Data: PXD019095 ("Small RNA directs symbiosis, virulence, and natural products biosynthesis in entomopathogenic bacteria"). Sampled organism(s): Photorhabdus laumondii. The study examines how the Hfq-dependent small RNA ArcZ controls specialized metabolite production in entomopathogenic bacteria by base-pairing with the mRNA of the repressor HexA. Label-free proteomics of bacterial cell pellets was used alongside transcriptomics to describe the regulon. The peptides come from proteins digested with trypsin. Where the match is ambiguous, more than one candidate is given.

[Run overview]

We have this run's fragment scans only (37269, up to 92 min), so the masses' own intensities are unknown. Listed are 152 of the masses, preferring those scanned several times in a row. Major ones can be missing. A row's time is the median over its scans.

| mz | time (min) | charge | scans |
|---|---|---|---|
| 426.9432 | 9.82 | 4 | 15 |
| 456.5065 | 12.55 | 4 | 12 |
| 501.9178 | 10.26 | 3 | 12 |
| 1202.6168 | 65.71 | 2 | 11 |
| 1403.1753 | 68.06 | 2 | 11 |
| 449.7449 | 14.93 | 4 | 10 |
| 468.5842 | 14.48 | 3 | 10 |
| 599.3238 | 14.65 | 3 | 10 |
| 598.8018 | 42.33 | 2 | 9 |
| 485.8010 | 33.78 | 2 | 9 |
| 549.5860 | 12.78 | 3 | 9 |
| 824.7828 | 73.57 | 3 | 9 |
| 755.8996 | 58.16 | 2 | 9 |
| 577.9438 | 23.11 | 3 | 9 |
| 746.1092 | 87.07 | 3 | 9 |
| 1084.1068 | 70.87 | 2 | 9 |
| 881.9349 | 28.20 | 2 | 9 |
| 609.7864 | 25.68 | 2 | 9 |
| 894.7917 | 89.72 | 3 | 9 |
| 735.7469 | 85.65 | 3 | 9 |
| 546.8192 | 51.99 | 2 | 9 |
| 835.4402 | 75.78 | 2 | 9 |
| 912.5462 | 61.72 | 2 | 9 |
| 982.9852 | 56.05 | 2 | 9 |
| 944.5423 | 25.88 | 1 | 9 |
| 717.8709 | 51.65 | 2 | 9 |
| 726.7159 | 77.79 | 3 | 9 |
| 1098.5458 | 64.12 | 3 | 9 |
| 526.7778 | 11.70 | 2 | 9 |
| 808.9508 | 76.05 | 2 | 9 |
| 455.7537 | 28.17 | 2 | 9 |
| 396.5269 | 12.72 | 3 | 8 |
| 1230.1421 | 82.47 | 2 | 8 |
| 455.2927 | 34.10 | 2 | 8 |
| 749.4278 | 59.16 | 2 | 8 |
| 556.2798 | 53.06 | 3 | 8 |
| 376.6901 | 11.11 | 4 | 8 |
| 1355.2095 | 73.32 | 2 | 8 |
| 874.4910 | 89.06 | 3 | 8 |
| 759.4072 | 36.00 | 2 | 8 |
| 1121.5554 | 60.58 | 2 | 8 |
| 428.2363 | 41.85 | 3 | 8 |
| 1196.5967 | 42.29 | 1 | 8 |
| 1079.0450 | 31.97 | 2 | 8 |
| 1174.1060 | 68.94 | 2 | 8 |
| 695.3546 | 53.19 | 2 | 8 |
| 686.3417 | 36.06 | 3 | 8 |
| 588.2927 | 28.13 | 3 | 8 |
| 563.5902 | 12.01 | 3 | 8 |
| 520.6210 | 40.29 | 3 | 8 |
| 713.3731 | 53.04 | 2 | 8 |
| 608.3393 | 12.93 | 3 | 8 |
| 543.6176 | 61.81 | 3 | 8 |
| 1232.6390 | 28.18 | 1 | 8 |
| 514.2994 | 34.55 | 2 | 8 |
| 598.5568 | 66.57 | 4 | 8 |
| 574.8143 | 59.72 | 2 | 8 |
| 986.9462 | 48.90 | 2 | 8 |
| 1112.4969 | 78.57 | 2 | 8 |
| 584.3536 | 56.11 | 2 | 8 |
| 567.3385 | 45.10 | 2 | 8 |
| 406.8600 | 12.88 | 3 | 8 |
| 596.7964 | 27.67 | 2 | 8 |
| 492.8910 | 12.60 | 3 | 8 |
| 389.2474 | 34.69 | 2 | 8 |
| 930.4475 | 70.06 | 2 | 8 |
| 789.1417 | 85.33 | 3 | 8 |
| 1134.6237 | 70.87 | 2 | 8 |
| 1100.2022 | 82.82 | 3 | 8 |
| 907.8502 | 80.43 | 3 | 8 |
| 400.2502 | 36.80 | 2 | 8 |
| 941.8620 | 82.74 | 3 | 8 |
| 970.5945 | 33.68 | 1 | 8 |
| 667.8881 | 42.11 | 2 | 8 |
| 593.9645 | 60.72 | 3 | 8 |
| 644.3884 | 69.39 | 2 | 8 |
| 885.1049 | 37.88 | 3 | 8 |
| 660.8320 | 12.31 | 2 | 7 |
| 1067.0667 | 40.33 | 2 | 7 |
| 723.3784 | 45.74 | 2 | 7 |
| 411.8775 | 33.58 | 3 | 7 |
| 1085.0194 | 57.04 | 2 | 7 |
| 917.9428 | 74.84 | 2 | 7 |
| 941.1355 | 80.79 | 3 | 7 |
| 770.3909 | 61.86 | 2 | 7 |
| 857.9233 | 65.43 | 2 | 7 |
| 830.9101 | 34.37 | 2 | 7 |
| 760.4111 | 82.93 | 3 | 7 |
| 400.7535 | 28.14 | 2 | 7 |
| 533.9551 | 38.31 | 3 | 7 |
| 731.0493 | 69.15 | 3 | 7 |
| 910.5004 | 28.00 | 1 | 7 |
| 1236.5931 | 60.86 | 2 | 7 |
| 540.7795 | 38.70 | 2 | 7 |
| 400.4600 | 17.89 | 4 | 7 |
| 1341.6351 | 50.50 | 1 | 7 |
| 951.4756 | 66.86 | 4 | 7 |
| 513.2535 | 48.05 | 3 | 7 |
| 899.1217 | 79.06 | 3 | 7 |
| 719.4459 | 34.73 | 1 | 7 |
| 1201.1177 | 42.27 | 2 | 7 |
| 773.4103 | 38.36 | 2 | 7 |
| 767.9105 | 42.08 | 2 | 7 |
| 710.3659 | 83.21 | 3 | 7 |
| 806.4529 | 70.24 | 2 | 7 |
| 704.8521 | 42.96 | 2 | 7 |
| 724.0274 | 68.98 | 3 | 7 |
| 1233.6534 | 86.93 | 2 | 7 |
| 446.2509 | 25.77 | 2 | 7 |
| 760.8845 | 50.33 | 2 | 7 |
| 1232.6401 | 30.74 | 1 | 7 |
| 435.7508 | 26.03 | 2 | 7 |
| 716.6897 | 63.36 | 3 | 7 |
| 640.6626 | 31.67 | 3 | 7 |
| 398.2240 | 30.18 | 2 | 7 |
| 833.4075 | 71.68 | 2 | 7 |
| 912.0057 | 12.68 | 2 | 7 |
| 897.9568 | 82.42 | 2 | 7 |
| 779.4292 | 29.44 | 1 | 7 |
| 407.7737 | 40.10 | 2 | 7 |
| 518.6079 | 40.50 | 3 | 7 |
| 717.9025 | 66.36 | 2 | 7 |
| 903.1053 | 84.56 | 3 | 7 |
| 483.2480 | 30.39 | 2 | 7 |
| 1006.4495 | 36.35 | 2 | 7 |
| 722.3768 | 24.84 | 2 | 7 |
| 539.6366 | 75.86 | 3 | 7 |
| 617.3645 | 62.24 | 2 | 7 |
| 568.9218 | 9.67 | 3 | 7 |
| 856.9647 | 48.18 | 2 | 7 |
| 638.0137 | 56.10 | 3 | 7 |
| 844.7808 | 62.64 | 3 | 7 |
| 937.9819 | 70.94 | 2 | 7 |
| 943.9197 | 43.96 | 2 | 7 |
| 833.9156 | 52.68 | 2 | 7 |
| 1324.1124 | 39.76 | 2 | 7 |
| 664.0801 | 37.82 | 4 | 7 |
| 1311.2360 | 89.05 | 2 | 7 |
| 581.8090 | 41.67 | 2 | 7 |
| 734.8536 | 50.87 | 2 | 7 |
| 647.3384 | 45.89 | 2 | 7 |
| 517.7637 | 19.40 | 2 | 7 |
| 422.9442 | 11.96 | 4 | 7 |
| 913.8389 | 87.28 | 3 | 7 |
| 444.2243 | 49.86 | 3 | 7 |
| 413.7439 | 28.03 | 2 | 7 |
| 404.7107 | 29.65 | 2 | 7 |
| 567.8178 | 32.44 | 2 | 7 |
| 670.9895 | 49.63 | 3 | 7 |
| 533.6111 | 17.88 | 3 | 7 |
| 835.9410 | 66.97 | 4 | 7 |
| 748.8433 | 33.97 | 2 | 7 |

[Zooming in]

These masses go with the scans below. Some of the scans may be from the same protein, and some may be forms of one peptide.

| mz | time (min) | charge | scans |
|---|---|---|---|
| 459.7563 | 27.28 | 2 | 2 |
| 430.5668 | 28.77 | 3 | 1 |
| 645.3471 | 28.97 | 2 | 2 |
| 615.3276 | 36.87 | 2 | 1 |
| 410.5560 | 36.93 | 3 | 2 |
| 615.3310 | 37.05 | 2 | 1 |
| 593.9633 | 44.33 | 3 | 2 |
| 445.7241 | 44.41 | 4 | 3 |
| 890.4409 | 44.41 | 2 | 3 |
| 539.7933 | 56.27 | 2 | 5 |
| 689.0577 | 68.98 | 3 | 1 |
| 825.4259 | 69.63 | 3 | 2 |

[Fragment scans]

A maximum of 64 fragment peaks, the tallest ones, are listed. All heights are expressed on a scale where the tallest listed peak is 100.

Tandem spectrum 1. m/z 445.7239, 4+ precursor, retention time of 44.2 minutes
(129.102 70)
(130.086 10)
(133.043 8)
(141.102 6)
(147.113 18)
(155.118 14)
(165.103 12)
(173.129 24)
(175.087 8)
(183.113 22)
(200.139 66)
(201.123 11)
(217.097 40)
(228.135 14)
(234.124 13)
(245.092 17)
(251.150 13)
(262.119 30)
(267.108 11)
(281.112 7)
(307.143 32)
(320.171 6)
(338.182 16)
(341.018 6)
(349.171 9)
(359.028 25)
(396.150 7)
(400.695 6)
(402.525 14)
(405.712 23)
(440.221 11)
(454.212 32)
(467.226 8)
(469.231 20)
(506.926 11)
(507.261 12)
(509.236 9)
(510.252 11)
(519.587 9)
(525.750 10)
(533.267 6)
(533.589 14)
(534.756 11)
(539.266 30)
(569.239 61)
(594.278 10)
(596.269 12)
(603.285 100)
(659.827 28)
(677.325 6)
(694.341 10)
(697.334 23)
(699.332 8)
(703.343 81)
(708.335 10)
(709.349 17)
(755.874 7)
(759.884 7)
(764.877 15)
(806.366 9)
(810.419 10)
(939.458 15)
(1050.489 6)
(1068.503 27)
Explained peaks: 147.113 y1; 307.143 y2; 454.212 y3; 569.239 y4; 697.334 y5; 349.171 y5 2+; 810.419 y6; 405.712 y6 2+; 939.458 y7; 1068.503 y8; 534.756 y8 2+; 603.285 y9 2+; 402.525 y9 3+; 659.827 y10 2+; 440.221 y10 3+; 703.343 y11 2+; 469.231 y11 3+; 759.884 y12 2+; 506.926 y12 3+; 262.119 b2; 129.102 y1-H2O; 130.086 y1-NH3; 1050.489 y8-H2O; 525.750 y8-H2O 2+; 594.278 y9-H2O 2+; 245.092 b2-NH3; 533.267 b9-H2O 2+; 234.124 a2; 173.129 internal-LS-CO; 183.113 internal-LS-H2O; 200.139 internal-NL-CO; 201.123 internal-LS; 228.135 internal-NL; 251.150 internal-LH; 267.108 internal-HE; 320.171 internal-SLH-H2O; 338.182 internal-SLH; 396.150 internal-HEE; 467.226 internal-SLHE; 509.236 internal-LHEE; 133.043 imm. C(cam); 507.261 y12 3+ M+1
Match: FNLSLHEELKDFC[+57.0215]K
Confidence: 0.99
Next best: none found

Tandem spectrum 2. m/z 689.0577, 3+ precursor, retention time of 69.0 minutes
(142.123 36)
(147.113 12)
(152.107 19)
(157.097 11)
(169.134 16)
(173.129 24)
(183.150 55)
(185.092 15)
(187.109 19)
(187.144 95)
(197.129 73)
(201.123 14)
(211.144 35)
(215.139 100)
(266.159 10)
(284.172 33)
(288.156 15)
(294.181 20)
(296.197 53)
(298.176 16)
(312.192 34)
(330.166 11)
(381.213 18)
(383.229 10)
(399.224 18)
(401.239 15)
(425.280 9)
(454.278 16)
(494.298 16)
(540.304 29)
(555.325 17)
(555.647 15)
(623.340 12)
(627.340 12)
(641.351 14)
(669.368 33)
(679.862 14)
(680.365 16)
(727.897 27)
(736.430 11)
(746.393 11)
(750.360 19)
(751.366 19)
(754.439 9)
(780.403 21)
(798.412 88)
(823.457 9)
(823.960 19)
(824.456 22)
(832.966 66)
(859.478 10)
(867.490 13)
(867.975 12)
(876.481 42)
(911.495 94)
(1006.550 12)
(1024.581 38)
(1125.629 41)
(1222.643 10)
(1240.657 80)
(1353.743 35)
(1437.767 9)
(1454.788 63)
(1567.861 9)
Explained peaks: 147.113 y1; 284.172 y2; 454.278 y4; 555.325 y5; 669.368 y6; 798.412 y7; 911.495 y8; 1024.581 y9; 1125.629 y10; 1240.657 y11; 1353.743 y12; 1454.788 y13; 727.897 y13 2+; 1567.861 y14; 832.966 y15 2+; 876.481 y16 2+; 215.139 b2; 401.239 b4; 266.159 y2-H2O; 780.403 y7-H2O; 1222.643 y11-H2O; 1437.767 y13-NH3; 823.960 y15-H2O 2+; 824.456 y15-NH3 2+; 867.975 y16-NH3 2+; 197.129 b2-H2O; 296.197 b3-H2O; 383.229 b4-H2O; 187.144 a2; 157.097 internal-SP-CO; 173.129 internal-TV-CO; 183.150 internal-PI-CO; 185.092 internal-SP; 187.109 internal-VS; 201.123 internal-TV; 211.144 internal-PI; 288.156 internal-TVS; 294.181 internal-PIT-H2O; 298.176 internal-SPI; 312.192 internal-PIT; 330.166 internal-TLD; 399.224 internal-SPIT; 425.280 internal-PITL; 540.304 internal-PITLD; 641.351 internal-PITLDT
Match: LTVSPITLDTLIENTGLHK
Confidence: 0.99
Next best: none found

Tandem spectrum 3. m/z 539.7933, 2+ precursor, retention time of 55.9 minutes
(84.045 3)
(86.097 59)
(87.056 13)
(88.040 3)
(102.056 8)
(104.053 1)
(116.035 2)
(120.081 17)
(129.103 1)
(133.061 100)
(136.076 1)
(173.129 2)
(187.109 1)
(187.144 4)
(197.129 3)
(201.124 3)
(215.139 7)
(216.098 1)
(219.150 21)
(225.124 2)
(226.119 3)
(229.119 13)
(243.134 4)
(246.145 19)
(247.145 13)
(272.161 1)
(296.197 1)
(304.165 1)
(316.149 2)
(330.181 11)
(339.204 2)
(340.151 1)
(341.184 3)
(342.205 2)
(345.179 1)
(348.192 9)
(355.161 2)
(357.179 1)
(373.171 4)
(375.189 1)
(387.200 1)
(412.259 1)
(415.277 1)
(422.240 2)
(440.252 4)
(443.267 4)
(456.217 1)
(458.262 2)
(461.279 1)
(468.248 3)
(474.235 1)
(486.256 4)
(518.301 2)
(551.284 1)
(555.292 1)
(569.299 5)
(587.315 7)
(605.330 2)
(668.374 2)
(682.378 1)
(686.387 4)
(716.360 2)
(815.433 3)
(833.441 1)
Explained peaks: 133.061 y1; 246.145 y2; 375.189 y3; 247.145 b2; 348.192 b3; 461.279 b4; 518.301 b5; 605.330 b6; 833.441 b8; 116.035 y1-NH3; 229.119 y2-NH3; 357.179 y3-H2O; 330.181 b3-H2O; 443.267 b4-H2O; 587.315 b6-H2O; 686.387 b7-H2O; 815.433 b8-H2O; 219.150 a2; 173.129 internal-VT-CO; 187.109 internal-SV; 187.144 internal-TI-CO; 197.129 internal-TI-H2O; 201.124 internal-VT; 215.139 internal-TI; 225.124 internal-EL-H2O; 243.134 internal-EL; 272.161 internal-TIG; 316.149 internal-SVE; 342.205 internal-VEL; 373.171 internal-GSVE; 84.045 imm. E-H2O; 86.097 imm. L/I; 87.056 imm. N; 102.056 imm. E; 120.081 imm. F
Match: FVTIGSVELN
Confidence: 0.99
Next best: none found

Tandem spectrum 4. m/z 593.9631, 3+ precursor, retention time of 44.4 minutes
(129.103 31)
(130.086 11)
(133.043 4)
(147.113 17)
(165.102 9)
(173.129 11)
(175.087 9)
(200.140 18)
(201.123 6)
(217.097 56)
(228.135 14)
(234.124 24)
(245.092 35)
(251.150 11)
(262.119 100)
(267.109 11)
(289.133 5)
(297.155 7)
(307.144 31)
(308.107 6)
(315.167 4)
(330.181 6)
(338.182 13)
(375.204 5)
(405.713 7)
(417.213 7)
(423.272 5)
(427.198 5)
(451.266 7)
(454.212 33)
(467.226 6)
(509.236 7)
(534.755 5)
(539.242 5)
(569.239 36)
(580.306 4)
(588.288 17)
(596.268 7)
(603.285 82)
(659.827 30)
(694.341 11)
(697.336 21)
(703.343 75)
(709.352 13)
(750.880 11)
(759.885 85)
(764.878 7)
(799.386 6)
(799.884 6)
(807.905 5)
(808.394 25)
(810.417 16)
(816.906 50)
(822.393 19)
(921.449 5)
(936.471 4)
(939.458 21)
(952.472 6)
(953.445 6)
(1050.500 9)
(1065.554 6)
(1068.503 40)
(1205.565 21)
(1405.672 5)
The same neutral mass as scan 1, in a different charge state and at about the same time. Recurring here: scan 1's y6 2+, y7, y8, y8 2+, y9 2+, y10 2+, y11 2+ and y12 2+.
Explained peaks: 147.113 y1; 307.144 y2; 454.212 y3; 569.239 y4; 697.336 y5; 810.417 y6; 405.713 y6 2+; 939.458 y7; 1068.503 y8; 534.755 y8 2+; 1205.565 y9; 603.285 y9 2+; 659.827 y10 2+; 1405.672 y11; 703.343 y11 2+; 759.885 y12 2+; 816.906 y13 2+; 262.119 b2; 375.204 b3; 129.103 y1-H2O; 130.086 y1-NH3; 289.133 y2-H2O; 921.449 y7-H2O; 1050.500 y8-H2O; 750.880 y12-H2O 2+; 807.905 y13-H2O 2+; 245.092 b2-NH3; 953.445 b8-NH3; 234.124 a2; 588.288 precursor-NH3 3+; 173.129 internal-LS-CO; 200.140 internal-NL-CO; 201.123 internal-LS; 228.135 internal-NL; 251.150 internal-LH; 267.109 internal-HE; 297.155 internal-NLS-H2O; 308.107 internal-FC[+57.0215]; 315.167 internal-NLS; 338.182 internal-SLH; 451.266 internal-LSLH; 467.226 internal-SLHE; 509.236 internal-LHEE; 133.043 imm. C(cam)
Match: FNLSLHEELKDFC[+57.0215]K
Confidence: 0.99
Next best: none found

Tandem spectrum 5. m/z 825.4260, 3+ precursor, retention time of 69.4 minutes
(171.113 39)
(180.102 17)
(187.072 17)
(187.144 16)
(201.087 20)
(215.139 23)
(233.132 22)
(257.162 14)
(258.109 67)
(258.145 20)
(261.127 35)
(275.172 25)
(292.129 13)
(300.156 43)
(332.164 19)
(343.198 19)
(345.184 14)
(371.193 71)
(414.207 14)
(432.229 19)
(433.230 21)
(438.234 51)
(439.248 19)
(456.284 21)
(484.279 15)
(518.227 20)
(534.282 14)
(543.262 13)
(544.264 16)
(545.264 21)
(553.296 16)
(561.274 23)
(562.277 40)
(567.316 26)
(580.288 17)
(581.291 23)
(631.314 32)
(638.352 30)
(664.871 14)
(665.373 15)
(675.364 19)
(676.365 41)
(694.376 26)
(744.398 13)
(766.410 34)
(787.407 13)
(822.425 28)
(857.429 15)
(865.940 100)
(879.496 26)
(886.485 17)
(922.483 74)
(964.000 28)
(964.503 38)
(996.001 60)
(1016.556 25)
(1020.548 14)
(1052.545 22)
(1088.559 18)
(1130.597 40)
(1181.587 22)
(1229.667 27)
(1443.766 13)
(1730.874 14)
Explained peaks: 275.172 y2; 438.234 y3; 638.352 y5; 766.410 y6; 879.496 y7; 1016.556 y8; 1130.597 y9; 1229.667 y10; 664.871 y11 2+; 1443.766 y12; 822.425 y14 2+; 1730.874 y15; 865.940 y15 2+; 922.483 y16 2+; 996.001 y17 2+; 1052.545 y18 2+; 171.113 b2; 300.156 b3; 371.193 b4; 484.279 b5; 631.314 b6; 744.398 b7; 257.162 y2-H2O; 258.145 y2-NH3; 857.429 y15-NH3 2+; 964.000 y17-CH4SO 2+; 1020.548 y18-CH4SO 2+; 567.316 b6-CH4SO; 343.198 a4; 456.284 a5; 187.072 internal-GE; 201.087 internal-EA; 233.132 internal-LM[+15.9949]-CO; 258.109 internal-GEA; 261.127 internal-LM[+15.9949]; 292.129 internal-YQ; 332.164 internal-ALM[+15.9949]; 665.373 y11 2+ M+1; 964.503 y17-CH4SO 2+ M+1
Match: IGEALM[+15.9949]ISAEDVVNHIQSIYQK
Confidence: 0.99
Next best: none found

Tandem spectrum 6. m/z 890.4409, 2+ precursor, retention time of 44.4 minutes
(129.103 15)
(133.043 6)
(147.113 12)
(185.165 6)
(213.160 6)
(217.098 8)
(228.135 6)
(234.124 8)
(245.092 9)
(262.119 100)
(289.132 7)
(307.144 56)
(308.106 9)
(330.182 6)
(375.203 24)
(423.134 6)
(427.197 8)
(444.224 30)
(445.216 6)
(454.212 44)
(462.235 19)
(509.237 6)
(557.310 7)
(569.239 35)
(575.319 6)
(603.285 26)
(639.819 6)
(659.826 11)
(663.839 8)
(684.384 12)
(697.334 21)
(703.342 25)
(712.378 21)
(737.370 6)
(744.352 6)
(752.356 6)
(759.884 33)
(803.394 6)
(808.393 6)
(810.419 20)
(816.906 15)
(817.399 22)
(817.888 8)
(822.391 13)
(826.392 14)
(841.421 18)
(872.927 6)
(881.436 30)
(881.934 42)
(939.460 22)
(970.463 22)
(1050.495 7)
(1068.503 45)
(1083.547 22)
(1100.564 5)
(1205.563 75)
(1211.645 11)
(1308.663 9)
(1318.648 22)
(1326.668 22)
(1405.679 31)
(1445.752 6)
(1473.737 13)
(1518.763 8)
The same neutral mass as scan 4, at another charge and at about the same time. Recurring here: scan 4's y8, y9, y9 2+, y10 2+, y11, y11 2+, y12 2+ and y13 2+.
Explained peaks: 147.113 y1; 307.144 y2; 454.212 y3; 569.239 y4; 697.334 y5; 810.419 y6; 939.460 y7; 1068.503 y8; 1205.563 y9; 603.285 y9 2+; 1318.648 y10; 659.826 y10 2+; 1405.679 y11; 703.342 y11 2+; 1518.763 y12; 759.884 y12 2+; 816.906 y13 2+; 262.119 b2; 375.203 b3; 462.235 b4; 575.319 b5; 712.378 b6; 841.421 b7; 970.463 b8; 1083.547 b9; 1211.645 b10; 1326.668 b11; 663.839 b11 2+; 1473.737 b12; 737.370 b12 2+; 129.103 y1-H2O; 289.132 y2-H2O; 1050.495 y8-H2O; 245.092 b2-NH3; 444.224 b4-H2O; 557.310 b5-H2O; 1308.663 b11-H2O; 234.124 a2; 684.384 a6; 1445.752 a12; 881.436 precursor-H2O 2+; 881.934 precursor-NH3 2+; 228.135 internal-NL; 308.106 internal-FC[+57.0215]; 423.134 internal-DFC[+57.0215]; 509.237 internal-LHEE; 133.043 imm. C(cam); 817.399 y13 2+ M+1; 817.888 y13 2+ M+2
Match: FNLSLHEELKDFC[+57.0215]K
Confidence: 0.99
Next best: none found

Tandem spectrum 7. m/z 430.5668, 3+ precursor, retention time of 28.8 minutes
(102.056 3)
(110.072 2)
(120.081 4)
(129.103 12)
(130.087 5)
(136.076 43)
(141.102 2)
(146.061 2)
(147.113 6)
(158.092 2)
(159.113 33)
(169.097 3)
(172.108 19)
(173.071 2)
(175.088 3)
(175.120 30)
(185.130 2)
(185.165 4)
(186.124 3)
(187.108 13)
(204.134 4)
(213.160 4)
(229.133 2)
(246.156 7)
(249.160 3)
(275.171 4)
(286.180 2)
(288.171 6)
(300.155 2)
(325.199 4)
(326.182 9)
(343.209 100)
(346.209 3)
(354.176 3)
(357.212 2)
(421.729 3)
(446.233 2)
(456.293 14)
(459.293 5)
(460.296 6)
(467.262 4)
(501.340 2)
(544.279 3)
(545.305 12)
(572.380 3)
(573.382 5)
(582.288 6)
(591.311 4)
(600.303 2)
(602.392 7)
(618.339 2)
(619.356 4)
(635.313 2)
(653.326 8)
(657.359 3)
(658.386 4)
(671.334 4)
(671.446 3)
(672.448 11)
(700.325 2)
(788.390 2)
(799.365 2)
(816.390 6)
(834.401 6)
Explained peaks: 175.120 y1; 246.156 y2; 343.209 y3; 172.108 y3 2+; 456.293 y4; 619.356 y5; 600.303 b5; 671.334 b6; 834.401 b7; 158.092 y1-NH3; 229.133 y2-NH3; 325.199 y3-H2O; 326.182 y3-NH3; 788.390 y7-NH3; 354.176 b3-H2O; 467.262 b4-H2O; 582.288 b5-H2O; 653.326 b6-H2O; 816.390 b7-H2O; 102.056 a1; 141.102 internal-PA-CO; 169.097 internal-PA; 300.155 internal-LDA; 357.212 internal-KLD; 136.076 imm. Y
Match: ENKLDAYIPAR
Confidence: 0.99
Next best: none found

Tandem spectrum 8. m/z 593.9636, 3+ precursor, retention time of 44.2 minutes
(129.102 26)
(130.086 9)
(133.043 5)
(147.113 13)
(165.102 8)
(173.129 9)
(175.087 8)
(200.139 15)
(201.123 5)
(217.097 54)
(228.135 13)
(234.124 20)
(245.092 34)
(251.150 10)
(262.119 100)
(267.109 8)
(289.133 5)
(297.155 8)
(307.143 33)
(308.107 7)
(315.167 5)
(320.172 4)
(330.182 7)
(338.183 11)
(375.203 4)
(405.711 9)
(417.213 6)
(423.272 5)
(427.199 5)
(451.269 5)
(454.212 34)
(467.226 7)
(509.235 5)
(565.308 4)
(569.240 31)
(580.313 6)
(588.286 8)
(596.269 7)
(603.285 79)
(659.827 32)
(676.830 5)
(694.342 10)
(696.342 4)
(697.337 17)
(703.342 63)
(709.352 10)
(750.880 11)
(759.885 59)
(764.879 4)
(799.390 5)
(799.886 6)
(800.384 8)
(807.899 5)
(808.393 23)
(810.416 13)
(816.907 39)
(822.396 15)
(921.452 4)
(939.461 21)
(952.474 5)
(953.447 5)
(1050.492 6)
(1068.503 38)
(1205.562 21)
Same precursor as scan 4 and at about the same time. The peaks in common include that scan's y7, y8, y9, y9 2+, y10 2+, y11 2+, y12 2+ and y13 2+.
Explained peaks: 147.113 y1; 307.143 y2; 454.212 y3; 569.240 y4; 697.337 y5; 810.416 y6; 405.711 y6 2+; 939.461 y7; 1068.503 y8; 1205.562 y9; 603.285 y9 2+; 659.827 y10 2+; 703.342 y11 2+; 759.885 y12 2+; 816.907 y13 2+; 262.119 b2; 375.203 b3; 129.102 y1-H2O; 130.086 y1-NH3; 289.133 y2-H2O; 921.452 y7-H2O; 1050.492 y8-H2O; 750.880 y12-H2O 2+; 807.899 y13-H2O 2+; 245.092 b2-NH3; 234.124 a2; 588.286 precursor-NH3 3+; 173.129 internal-LS-CO; 200.139 internal-NL-CO; 201.123 internal-LS; 228.135 internal-NL; 251.150 internal-LH; 267.109 internal-HE; 297.155 internal-NLS-H2O; 308.107 internal-FC[+57.0215]; 315.167 internal-NLS; 320.172 internal-SLH-H2O; 338.183 internal-SLH; 451.269 internal-LSLH; 467.226 internal-SLHE; 509.235 internal-LHEE; 133.043 imm. C(cam)
Match: FNLSLHEELKDFC[+57.0215]K
Confidence: 0.99
Next best: none found

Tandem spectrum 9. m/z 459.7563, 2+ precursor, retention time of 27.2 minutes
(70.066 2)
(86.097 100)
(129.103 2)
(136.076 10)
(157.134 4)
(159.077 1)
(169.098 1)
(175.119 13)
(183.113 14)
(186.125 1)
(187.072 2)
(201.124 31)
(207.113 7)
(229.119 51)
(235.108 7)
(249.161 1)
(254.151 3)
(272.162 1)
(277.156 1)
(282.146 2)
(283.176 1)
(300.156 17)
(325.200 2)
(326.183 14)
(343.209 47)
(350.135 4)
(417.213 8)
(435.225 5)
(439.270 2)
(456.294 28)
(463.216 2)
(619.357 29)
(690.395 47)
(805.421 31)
Against scan 7, the neutral mass is about 371.18 Da lighter. Recurring here: that scan's y1, y3, y4 and y5. Moved by the same mass: that scan's b5 to 229.119 (b2 here), b6 to 300.156 (b3 here), b7 to 463.216 (b4 here).
Explained peaks: 175.119 y1; 343.209 y3; 456.294 y4; 619.357 y5; 690.395 y6; 805.421 y7; 229.119 b2; 300.156 b3; 463.216 b4; 325.200 y3-H2O; 326.183 y3-NH3; 439.270 y4-NH3; 282.146 b3-H2O; 201.124 a2; 272.162 a3; 435.225 a4; 159.077 internal-DA-CO; 169.098 internal-PA; 187.072 internal-DA; 207.113 internal-AY-CO; 235.108 internal-AY; 249.161 internal-YI-CO; 277.156 internal-YI; 350.135 internal-DAY; 70.066 imm. P; 86.097 imm. L/I; 136.076 imm. Y
Match: LDAYIPAR
Confidence: 0.99
Next best: none found

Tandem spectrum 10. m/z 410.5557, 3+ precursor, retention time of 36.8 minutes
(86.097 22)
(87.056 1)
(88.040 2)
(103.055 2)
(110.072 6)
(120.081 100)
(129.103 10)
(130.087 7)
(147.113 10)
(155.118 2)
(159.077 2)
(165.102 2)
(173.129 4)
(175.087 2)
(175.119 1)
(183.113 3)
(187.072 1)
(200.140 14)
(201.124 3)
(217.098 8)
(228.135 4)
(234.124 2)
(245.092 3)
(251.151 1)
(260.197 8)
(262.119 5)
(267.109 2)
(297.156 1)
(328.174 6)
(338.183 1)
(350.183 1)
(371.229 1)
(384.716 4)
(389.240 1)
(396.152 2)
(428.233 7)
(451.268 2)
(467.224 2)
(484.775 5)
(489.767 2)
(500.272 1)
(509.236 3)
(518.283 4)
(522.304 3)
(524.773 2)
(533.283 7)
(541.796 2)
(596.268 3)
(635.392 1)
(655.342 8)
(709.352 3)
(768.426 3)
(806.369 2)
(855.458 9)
Relative to scan 1, the neutral mass is about 550.22 Da lighter. The peaks in common include that scan's b2 and y1. Moved by the same mass, divided by the ion's charge: that scan's y6 to 260.197 (y2 here), y7 to 389.240 (y3 here), y8 to 518.283 (y4 here), y9 2+ to 328.174 (y5 2+ here), y10 2+ to 384.716 (y6 2+ here).
Explained peaks: 147.113 y1; 260.197 y2; 389.240 y3; 518.283 y4; 655.342 y5; 328.174 y5 2+; 768.426 y6; 384.716 y6 2+; 855.458 y7; 428.233 y7 2+; 484.775 y8 2+; 541.796 y9 2+; 262.119 b2; 129.103 y1-H2O; 130.087 y1-NH3; 371.229 y3-H2O; 500.272 y4-H2O; 245.092 b2-NH3; 234.124 a2; 173.129 internal-LS-CO; 183.113 internal-LS-H2O; 200.140 internal-NL-CO; 201.124 internal-LS; 228.135 internal-NL; 251.151 internal-LH; 267.109 internal-HE; 338.183 internal-SLH; 396.152 internal-HEE; 451.268 internal-LSLH; 467.224 internal-SLHE; 509.236 internal-LHEE; 86.097 imm. L/I; 87.056 imm. N; 110.072 imm. H; 120.081 imm. F
Match: FNLSLHEELK
Confidence: 0.99
Next best: none found

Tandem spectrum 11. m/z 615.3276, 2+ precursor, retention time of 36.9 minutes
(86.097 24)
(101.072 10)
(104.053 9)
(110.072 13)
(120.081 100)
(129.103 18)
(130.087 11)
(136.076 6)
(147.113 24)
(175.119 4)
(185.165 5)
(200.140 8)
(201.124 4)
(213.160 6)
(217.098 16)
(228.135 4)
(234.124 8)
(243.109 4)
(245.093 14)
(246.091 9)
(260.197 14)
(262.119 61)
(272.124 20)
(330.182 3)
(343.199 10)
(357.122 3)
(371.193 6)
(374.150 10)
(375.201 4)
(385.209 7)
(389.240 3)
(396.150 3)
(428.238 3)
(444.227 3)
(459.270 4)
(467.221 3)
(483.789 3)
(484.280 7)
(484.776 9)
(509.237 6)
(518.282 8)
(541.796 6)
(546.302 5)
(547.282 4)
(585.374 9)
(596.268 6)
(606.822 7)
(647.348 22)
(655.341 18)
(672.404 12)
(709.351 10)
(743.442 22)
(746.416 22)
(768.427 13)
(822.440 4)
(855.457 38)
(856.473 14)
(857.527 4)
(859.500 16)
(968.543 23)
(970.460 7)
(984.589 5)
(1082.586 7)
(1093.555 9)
Same neutral mass as scan 10, at another charge and at about the same time. Shared peaks include scan 10's y2, y3, y4, y5, y6, y7, y8 2+ and y9 2+.
Explained peaks: 147.113 y1; 260.197 y2; 389.240 y3; 518.282 y4; 655.341 y5; 768.427 y6; 855.457 y7; 968.543 y8; 484.776 y8 2+; 1082.586 y9; 541.796 y9 2+; 262.119 b2; 375.201 b3; 970.460 b8; 129.103 y1-H2O; 130.087 y1-NH3; 245.093 b2-NH3; 444.227 b4-H2O; 234.124 a2; 606.822 precursor-NH3 2+; 200.140 internal-NL-CO; 201.124 internal-LS; 228.135 internal-NL; 396.150 internal-HEE; 467.221 internal-SLHE; 509.237 internal-LHEE; 86.097 imm. L/I; 110.072 imm. H; 120.081 imm. F; 856.473 y7 M+1
Match: FNLSLHEELK
Confidence: 0.99
Next best: none found

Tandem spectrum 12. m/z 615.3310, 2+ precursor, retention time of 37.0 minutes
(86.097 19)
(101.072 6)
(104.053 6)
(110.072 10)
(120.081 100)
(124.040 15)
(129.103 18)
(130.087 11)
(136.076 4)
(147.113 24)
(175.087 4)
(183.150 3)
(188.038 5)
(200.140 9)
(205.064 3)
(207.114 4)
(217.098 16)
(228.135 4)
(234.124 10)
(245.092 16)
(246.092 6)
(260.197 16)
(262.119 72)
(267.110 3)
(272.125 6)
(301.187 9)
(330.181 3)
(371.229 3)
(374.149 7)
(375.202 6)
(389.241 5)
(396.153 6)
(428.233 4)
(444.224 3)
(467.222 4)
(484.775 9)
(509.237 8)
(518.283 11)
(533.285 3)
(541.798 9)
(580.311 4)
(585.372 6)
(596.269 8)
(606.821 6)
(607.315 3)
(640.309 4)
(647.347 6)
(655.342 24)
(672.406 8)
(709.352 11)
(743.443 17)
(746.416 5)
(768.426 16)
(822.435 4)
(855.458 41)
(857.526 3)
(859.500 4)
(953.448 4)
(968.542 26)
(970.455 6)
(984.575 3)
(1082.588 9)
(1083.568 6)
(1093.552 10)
The same neutral mass as scan 10, at another charge and at about the same time. Recurring here: that scan's y3, y4, y5, y6, y7, y7 2+, y8 2+ and y9 2+.
Explained peaks: 147.113 y1; 260.197 y2; 389.241 y3; 518.283 y4; 655.342 y5; 768.426 y6; 855.458 y7; 428.233 y7 2+; 968.542 y8; 484.775 y8 2+; 1082.588 y9; 541.798 y9 2+; 262.119 b2; 375.202 b3; 129.103 y1-H2O; 130.087 y1-NH3; 371.229 y3-H2O; 245.092 b2-NH3; 444.224 b4-H2O; 234.124 a2; 606.821 precursor-NH3 2+; 200.140 internal-NL-CO; 228.135 internal-NL; 267.110 internal-HE; 396.153 internal-HEE; 467.222 internal-SLHE; 509.237 internal-LHEE; 86.097 imm. L/I; 110.072 imm. H; 120.081 imm. F; 246.092 b2-NH3 M+1; 607.315 precursor-NH3 2+ M+1
Match: FNLSLHEELK
Confidence: 0.99
Next best: none found

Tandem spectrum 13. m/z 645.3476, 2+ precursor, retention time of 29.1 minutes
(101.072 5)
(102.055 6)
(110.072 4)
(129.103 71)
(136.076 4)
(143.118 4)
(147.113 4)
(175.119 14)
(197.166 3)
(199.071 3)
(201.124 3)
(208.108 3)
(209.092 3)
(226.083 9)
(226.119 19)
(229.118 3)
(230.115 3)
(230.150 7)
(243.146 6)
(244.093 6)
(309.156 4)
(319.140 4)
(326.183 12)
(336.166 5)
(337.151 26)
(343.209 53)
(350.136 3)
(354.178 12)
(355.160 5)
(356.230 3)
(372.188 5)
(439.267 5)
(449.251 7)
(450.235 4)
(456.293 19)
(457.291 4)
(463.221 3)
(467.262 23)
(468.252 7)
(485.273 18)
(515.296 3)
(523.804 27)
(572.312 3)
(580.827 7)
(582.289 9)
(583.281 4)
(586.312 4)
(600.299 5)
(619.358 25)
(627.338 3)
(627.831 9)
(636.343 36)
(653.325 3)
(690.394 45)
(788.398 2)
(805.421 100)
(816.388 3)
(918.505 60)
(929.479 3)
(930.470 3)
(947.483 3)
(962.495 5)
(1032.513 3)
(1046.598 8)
Same neutral mass as scan 7, in a different charge state and at about the same time. The peaks in common include that scan's b5, y1, y3, y4 and y5.
Explained peaks: 175.119 y1; 343.209 y3; 456.293 y4; 619.358 y5; 690.394 y6; 805.421 y7; 918.505 y8; 1046.598 y9; 523.804 y9 2+; 580.827 y10 2+; 244.093 b2; 372.188 b3; 485.273 b4; 600.299 b5; 947.483 b8; 326.183 y3-NH3; 439.267 y4-NH3; 788.398 y7-NH3; 515.296 y9-NH3 2+; 572.312 y10-NH3 2+; 226.083 b2-H2O; 354.178 b3-H2O; 355.160 b3-NH3; 467.262 b4-H2O; 582.289 b5-H2O; 653.325 b6-H2O; 816.388 b7-H2O; 929.479 b8-H2O; 102.055 a1; 636.343 precursor-H2O 2+; 201.124 internal-LD-CO; 229.118 internal-LD; 243.146 internal-NK; 350.136 internal-DAY; 356.230 internal-NKL; 463.221 internal-LDAY; 136.076 imm. Y; 457.291 y4 M+1; 930.470 b8-H2O M+1
Match: ENKLDAYIPAR
Confidence: 0.99
Next best: none found

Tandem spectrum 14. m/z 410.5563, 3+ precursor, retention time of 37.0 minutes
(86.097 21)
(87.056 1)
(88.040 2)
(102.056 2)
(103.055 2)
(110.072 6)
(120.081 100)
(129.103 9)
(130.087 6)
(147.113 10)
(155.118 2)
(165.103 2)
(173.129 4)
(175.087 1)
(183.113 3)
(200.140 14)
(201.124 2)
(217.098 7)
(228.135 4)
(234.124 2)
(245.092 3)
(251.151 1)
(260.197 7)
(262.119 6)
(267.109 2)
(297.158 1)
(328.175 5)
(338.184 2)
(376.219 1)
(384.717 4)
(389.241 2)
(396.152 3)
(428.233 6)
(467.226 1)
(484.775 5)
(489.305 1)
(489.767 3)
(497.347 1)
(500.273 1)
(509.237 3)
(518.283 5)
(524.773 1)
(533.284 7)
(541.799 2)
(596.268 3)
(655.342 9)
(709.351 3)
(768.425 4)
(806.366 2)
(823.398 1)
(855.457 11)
Same neutral mass as scan 12, at another charge and at about the same time. Recurring here: that scan's y3, y4, y5, y6, y7, y7 2+, y8 2+ and y9 2+.
Explained peaks: 147.113 y1; 260.197 y2; 389.241 y3; 518.283 y4; 655.342 y5; 328.175 y5 2+; 768.425 y6; 384.717 y6 2+; 855.457 y7; 428.233 y7 2+; 484.775 y8 2+; 541.799 y9 2+; 262.119 b2; 129.103 y1-H2O; 130.087 y1-NH3; 500.273 y4-H2O; 245.092 b2-NH3; 234.124 a2; 173.129 internal-LS-CO; 183.113 internal-LS-H2O; 200.140 internal-NL-CO; 201.124 internal-LS; 228.135 internal-NL; 251.151 internal-LH; 267.109 internal-HE; 338.184 internal-SLH; 396.152 internal-HEE; 467.226 internal-SLHE; 509.237 internal-LHEE; 86.097 imm. L/I; 87.056 imm. N; 102.056 imm. E; 110.072 imm. H; 120.081 imm. F
Match: FNLSLHEELK
Confidence: 0.99
Next best: none found

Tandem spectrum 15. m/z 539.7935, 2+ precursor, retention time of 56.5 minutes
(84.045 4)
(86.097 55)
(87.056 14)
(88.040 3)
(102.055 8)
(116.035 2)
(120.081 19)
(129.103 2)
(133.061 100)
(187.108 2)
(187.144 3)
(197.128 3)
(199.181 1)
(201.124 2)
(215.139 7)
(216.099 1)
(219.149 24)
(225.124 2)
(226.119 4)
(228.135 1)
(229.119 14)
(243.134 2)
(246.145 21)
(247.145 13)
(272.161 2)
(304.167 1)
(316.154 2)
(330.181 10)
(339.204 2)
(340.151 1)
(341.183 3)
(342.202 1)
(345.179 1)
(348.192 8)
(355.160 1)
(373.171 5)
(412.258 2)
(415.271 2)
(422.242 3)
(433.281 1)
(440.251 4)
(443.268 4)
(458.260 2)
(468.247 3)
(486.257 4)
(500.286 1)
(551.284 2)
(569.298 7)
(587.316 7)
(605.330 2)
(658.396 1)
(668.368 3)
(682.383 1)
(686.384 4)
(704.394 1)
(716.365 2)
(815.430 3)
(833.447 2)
Same precursor as scan 3. Recurring here: that scan's b2, b3, b6, b8, y1 and y2.
Explained peaks: 133.061 y1; 246.145 y2; 247.145 b2; 348.192 b3; 605.330 b6; 704.394 b7; 833.447 b8; 116.035 y1-NH3; 228.135 y2-H2O; 229.119 y2-NH3; 330.181 b3-H2O; 443.268 b4-H2O; 500.286 b5-H2O; 587.316 b6-H2O; 686.384 b7-H2O; 815.430 b8-H2O; 219.149 a2; 187.108 internal-SV; 187.144 internal-TI-CO; 197.128 internal-TI-H2O; 201.124 internal-VT; 215.139 internal-TI; 225.124 internal-EL-H2O; 243.134 internal-EL; 272.161 internal-TIG; 316.154 internal-SVE; 342.202 internal-VEL; 373.171 internal-GSVE; 84.045 imm. E-H2O; 86.097 imm. L/I; 87.056 imm. N; 102.055 imm. E; 120.081 imm. F
Match: FVTIGSVELN
Confidence: 0.99
Next best: none found

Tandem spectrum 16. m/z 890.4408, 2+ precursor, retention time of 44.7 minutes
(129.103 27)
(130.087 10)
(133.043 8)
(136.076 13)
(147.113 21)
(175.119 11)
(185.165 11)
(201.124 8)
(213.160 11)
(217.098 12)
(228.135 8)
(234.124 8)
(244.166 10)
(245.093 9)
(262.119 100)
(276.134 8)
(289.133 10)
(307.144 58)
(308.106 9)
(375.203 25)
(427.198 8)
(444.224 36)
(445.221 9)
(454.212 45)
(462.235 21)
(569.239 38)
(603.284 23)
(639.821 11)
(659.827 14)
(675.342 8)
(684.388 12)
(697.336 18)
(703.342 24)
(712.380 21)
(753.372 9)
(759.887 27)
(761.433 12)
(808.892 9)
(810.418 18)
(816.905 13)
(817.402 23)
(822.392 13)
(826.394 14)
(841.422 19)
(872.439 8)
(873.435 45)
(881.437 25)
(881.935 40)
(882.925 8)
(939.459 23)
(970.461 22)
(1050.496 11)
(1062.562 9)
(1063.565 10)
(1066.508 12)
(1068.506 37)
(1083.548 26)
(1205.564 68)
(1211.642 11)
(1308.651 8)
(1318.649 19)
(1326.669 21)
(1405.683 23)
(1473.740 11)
The same precursor as scan 6 and at about the same time. The peaks in common include that scan's y9, y9 2+, y10, y10 2+, y11, y11 2+, y12 2+ and y13 2+.
Explained peaks: 147.113 y1; 307.144 y2; 454.212 y3; 569.239 y4; 697.336 y5; 810.418 y6; 939.459 y7; 1068.506 y8; 1205.564 y9; 603.284 y9 2+; 1318.649 y10; 659.827 y10 2+; 1405.683 y11; 703.342 y11 2+; 759.887 y12 2+; 816.905 y13 2+; 262.119 b2; 375.203 b3; 462.235 b4; 712.380 b6; 841.422 b7; 970.461 b8; 1083.548 b9; 1211.642 b10; 1326.669 b11; 1473.740 b12; 129.103 y1-H2O; 130.087 y1-NH3; 289.133 y2-H2O; 1050.496 y8-H2O; 245.093 b2-NH3; 444.224 b4-H2O; 1308.651 b11-H2O; 234.124 a2; 684.388 a6; 881.437 precursor-H2O 2+; 881.935 precursor-NH3 2+; 201.124 internal-LS; 228.135 internal-NL; 308.106 internal-FC[+57.0215]; 133.043 imm. C(cam); 445.221 b4-H2O M+1; 817.402 y13 2+ M+1
Match: FNLSLHEELKDFC[+57.0215]K
Confidence: 0.99
Next best: none found

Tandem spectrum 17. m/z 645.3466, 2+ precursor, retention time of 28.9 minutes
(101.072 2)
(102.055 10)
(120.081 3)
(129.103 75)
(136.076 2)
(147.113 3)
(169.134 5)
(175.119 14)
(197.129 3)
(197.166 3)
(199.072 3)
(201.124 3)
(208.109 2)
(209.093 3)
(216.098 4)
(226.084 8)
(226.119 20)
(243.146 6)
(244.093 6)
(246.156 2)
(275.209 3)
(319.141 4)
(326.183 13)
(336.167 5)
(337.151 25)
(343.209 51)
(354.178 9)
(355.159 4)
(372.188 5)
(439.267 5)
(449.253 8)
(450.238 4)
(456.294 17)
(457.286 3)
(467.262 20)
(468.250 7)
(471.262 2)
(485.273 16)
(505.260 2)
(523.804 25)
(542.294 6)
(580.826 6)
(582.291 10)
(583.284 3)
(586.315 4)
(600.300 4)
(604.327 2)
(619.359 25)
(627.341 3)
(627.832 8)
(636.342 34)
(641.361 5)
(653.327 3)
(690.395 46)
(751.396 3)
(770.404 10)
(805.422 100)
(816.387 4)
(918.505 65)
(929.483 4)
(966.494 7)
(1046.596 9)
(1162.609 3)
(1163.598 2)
Same neutral mass as scan 7, in a different charge state and at about the same time. Recurring here: that scan's b5, y1, y2, y3, y4 and y5.
Explained peaks: 175.119 y1; 246.156 y2; 343.209 y3; 456.294 y4; 619.359 y5; 690.395 y6; 805.422 y7; 918.505 y8; 1046.596 y9; 523.804 y9 2+; 580.826 y10 2+; 244.093 b2; 372.188 b3; 485.273 b4; 600.300 b5; 326.183 y3-NH3; 439.267 y4-NH3; 226.084 b2-H2O; 354.178 b3-H2O; 355.159 b3-NH3; 467.262 b4-H2O; 468.250 b4-NH3; 582.291 b5-H2O; 653.327 b6-H2O; 816.387 b7-H2O; 929.483 b8-H2O; 102.055 a1; 216.098 a2; 636.342 precursor-H2O 2+; 243.146 internal-NK; 136.076 imm. Y
Match: ENKLDAYIPAR
Confidence: 0.99
Next best: none found
Looks chimeric with: KAEAAAVEPVSQFVDDKK, charge 3, m/z 644.67; its peaks: 147.113 y1; 275.209 y2; 471.262 b5; 505.260 y4; 542.294 b6; 604.327 y5; 641.361 b7; 751.396 y6; 770.404 b8; 966.494 y8; 1162.609 y10

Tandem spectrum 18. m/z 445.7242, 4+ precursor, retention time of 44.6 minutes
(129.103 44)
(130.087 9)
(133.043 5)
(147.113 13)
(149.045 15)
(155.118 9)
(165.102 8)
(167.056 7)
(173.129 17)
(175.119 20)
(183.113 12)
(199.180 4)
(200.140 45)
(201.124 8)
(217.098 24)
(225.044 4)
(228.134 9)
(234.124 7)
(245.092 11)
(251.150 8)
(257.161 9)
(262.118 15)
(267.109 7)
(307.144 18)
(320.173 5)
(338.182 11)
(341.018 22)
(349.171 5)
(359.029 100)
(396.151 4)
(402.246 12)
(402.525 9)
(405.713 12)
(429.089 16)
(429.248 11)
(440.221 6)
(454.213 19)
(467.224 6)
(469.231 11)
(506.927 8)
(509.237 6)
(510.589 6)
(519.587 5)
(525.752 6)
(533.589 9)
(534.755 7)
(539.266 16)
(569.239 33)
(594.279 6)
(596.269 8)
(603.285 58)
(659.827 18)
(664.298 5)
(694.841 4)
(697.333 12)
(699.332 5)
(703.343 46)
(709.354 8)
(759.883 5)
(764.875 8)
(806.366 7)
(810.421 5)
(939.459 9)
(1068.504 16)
Same neutral mass as scan 4, at another charge and at about the same time. The peaks in common include that scan's y6 2+, y7, y8, y8 2+, y9 2+, y10 2+, y11 2+ and y12 2+.
Explained peaks: 147.113 y1; 307.144 y2; 454.213 y3; 569.239 y4; 697.333 y5; 349.171 y5 2+; 810.421 y6; 405.713 y6 2+; 939.459 y7; 1068.504 y8; 534.755 y8 2+; 603.285 y9 2+; 402.525 y9 3+; 659.827 y10 2+; 440.221 y10 3+; 703.343 y11 2+; 469.231 y11 3+; 759.883 y12 2+; 506.927 y12 3+; 262.118 b2; 129.103 y1-H2O; 130.087 y1-NH3; 525.752 y8-H2O 2+; 594.279 y9-H2O 2+; 245.092 b2-NH3; 234.124 a2; 173.129 internal-LS-CO; 183.113 internal-LS-H2O; 200.140 internal-NL-CO; 201.124 internal-LS; 228.134 internal-NL; 251.150 internal-LH; 267.109 internal-HE; 320.173 internal-SLH-H2O; 338.182 internal-SLH; 396.151 internal-HEE; 467.224 internal-SLHE; 509.237 internal-LHEE; 133.043 imm. C(cam)
Match: FNLSLHEELKDFC[+57.0215]K
Confidence: 0.99
Next best: none found

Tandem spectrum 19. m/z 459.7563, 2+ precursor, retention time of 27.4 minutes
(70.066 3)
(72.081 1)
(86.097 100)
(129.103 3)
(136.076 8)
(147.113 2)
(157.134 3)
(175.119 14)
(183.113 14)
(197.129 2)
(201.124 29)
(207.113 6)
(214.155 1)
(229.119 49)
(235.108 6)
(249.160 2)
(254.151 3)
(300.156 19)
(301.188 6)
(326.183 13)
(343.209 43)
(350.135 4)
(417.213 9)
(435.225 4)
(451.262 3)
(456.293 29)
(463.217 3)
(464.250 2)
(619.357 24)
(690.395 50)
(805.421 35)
Same precursor as scan 9 and at about the same time. The peaks in common include that scan's b3, b4, y1, y3, y4, y5, y6 and y7.
Explained peaks: 175.119 y1; 343.209 y3; 456.293 y4; 619.357 y5; 690.395 y6; 805.421 y7; 229.119 b2; 300.156 b3; 463.217 b4; 326.183 y3-NH3; 201.124 a2; 435.225 a4; 207.113 internal-AY-CO; 235.108 internal-AY; 350.135 internal-DAY; 70.066 imm. P; 86.097 imm. L/I; 136.076 imm. Y
Match: LDAYIPAR
Confidence: 0.99
Next best: none found

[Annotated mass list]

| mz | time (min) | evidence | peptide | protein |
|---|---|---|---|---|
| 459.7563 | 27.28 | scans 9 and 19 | LDAYIPAR | PAS domain-containing protein (A0A6L9JJW5) |
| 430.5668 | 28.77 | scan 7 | ENKLDAYIPAR | PAS domain-containing protein (A0A6L9JJW5) |
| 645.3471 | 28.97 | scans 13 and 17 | ENKLDAYIPAR | PAS domain-containing protein (A0A6L9JJW5) |
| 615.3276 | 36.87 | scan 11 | FNLSLHEELK | PAS domain-containing protein (A0A6L9JJW5) |
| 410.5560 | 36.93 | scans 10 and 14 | FNLSLHEELK | PAS domain-containing protein (A0A6L9JJW5) |
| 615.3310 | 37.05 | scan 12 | FNLSLHEELK | PAS domain-containing protein (A0A6L9JJW5) |
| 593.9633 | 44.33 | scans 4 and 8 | FNLSLHEELKDFC[+57.0215]K | PAS domain-containing protein (A0A6L9JJW5) |
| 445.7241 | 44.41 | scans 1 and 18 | FNLSLHEELKDFC[+57.0215]K | PAS domain-containing protein (A0A6L9JJW5) |
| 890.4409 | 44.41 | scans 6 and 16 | FNLSLHEELKDFC[+57.0215]K | PAS domain-containing protein (A0A6L9JJW5) |
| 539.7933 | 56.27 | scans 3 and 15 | FVTIGSVELN | PAS domain-containing protein (A0A6L9JJW5) |
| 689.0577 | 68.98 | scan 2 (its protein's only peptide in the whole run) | LTVSPITLDTLIENTGLHK | DNA-processing protein DprA (A0A6L9JNA9) (rests on one peptide) |
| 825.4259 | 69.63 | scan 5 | IGEALM[+15.9949]ISAEDVVNHIQSIYQK | PAS domain-containing protein (A0A6L9JJW5) |

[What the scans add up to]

- Scans 1, 3, 4, 5, 6, 7, 8, 9, 10, 11, 12, 13, 14, 15, 16, 17, 18 and 19: 6 peptides of PAS domain-containing protein (GPY51_04735, A0A6L9JJW5). These scans cover residues 174-230 of its 230 residues.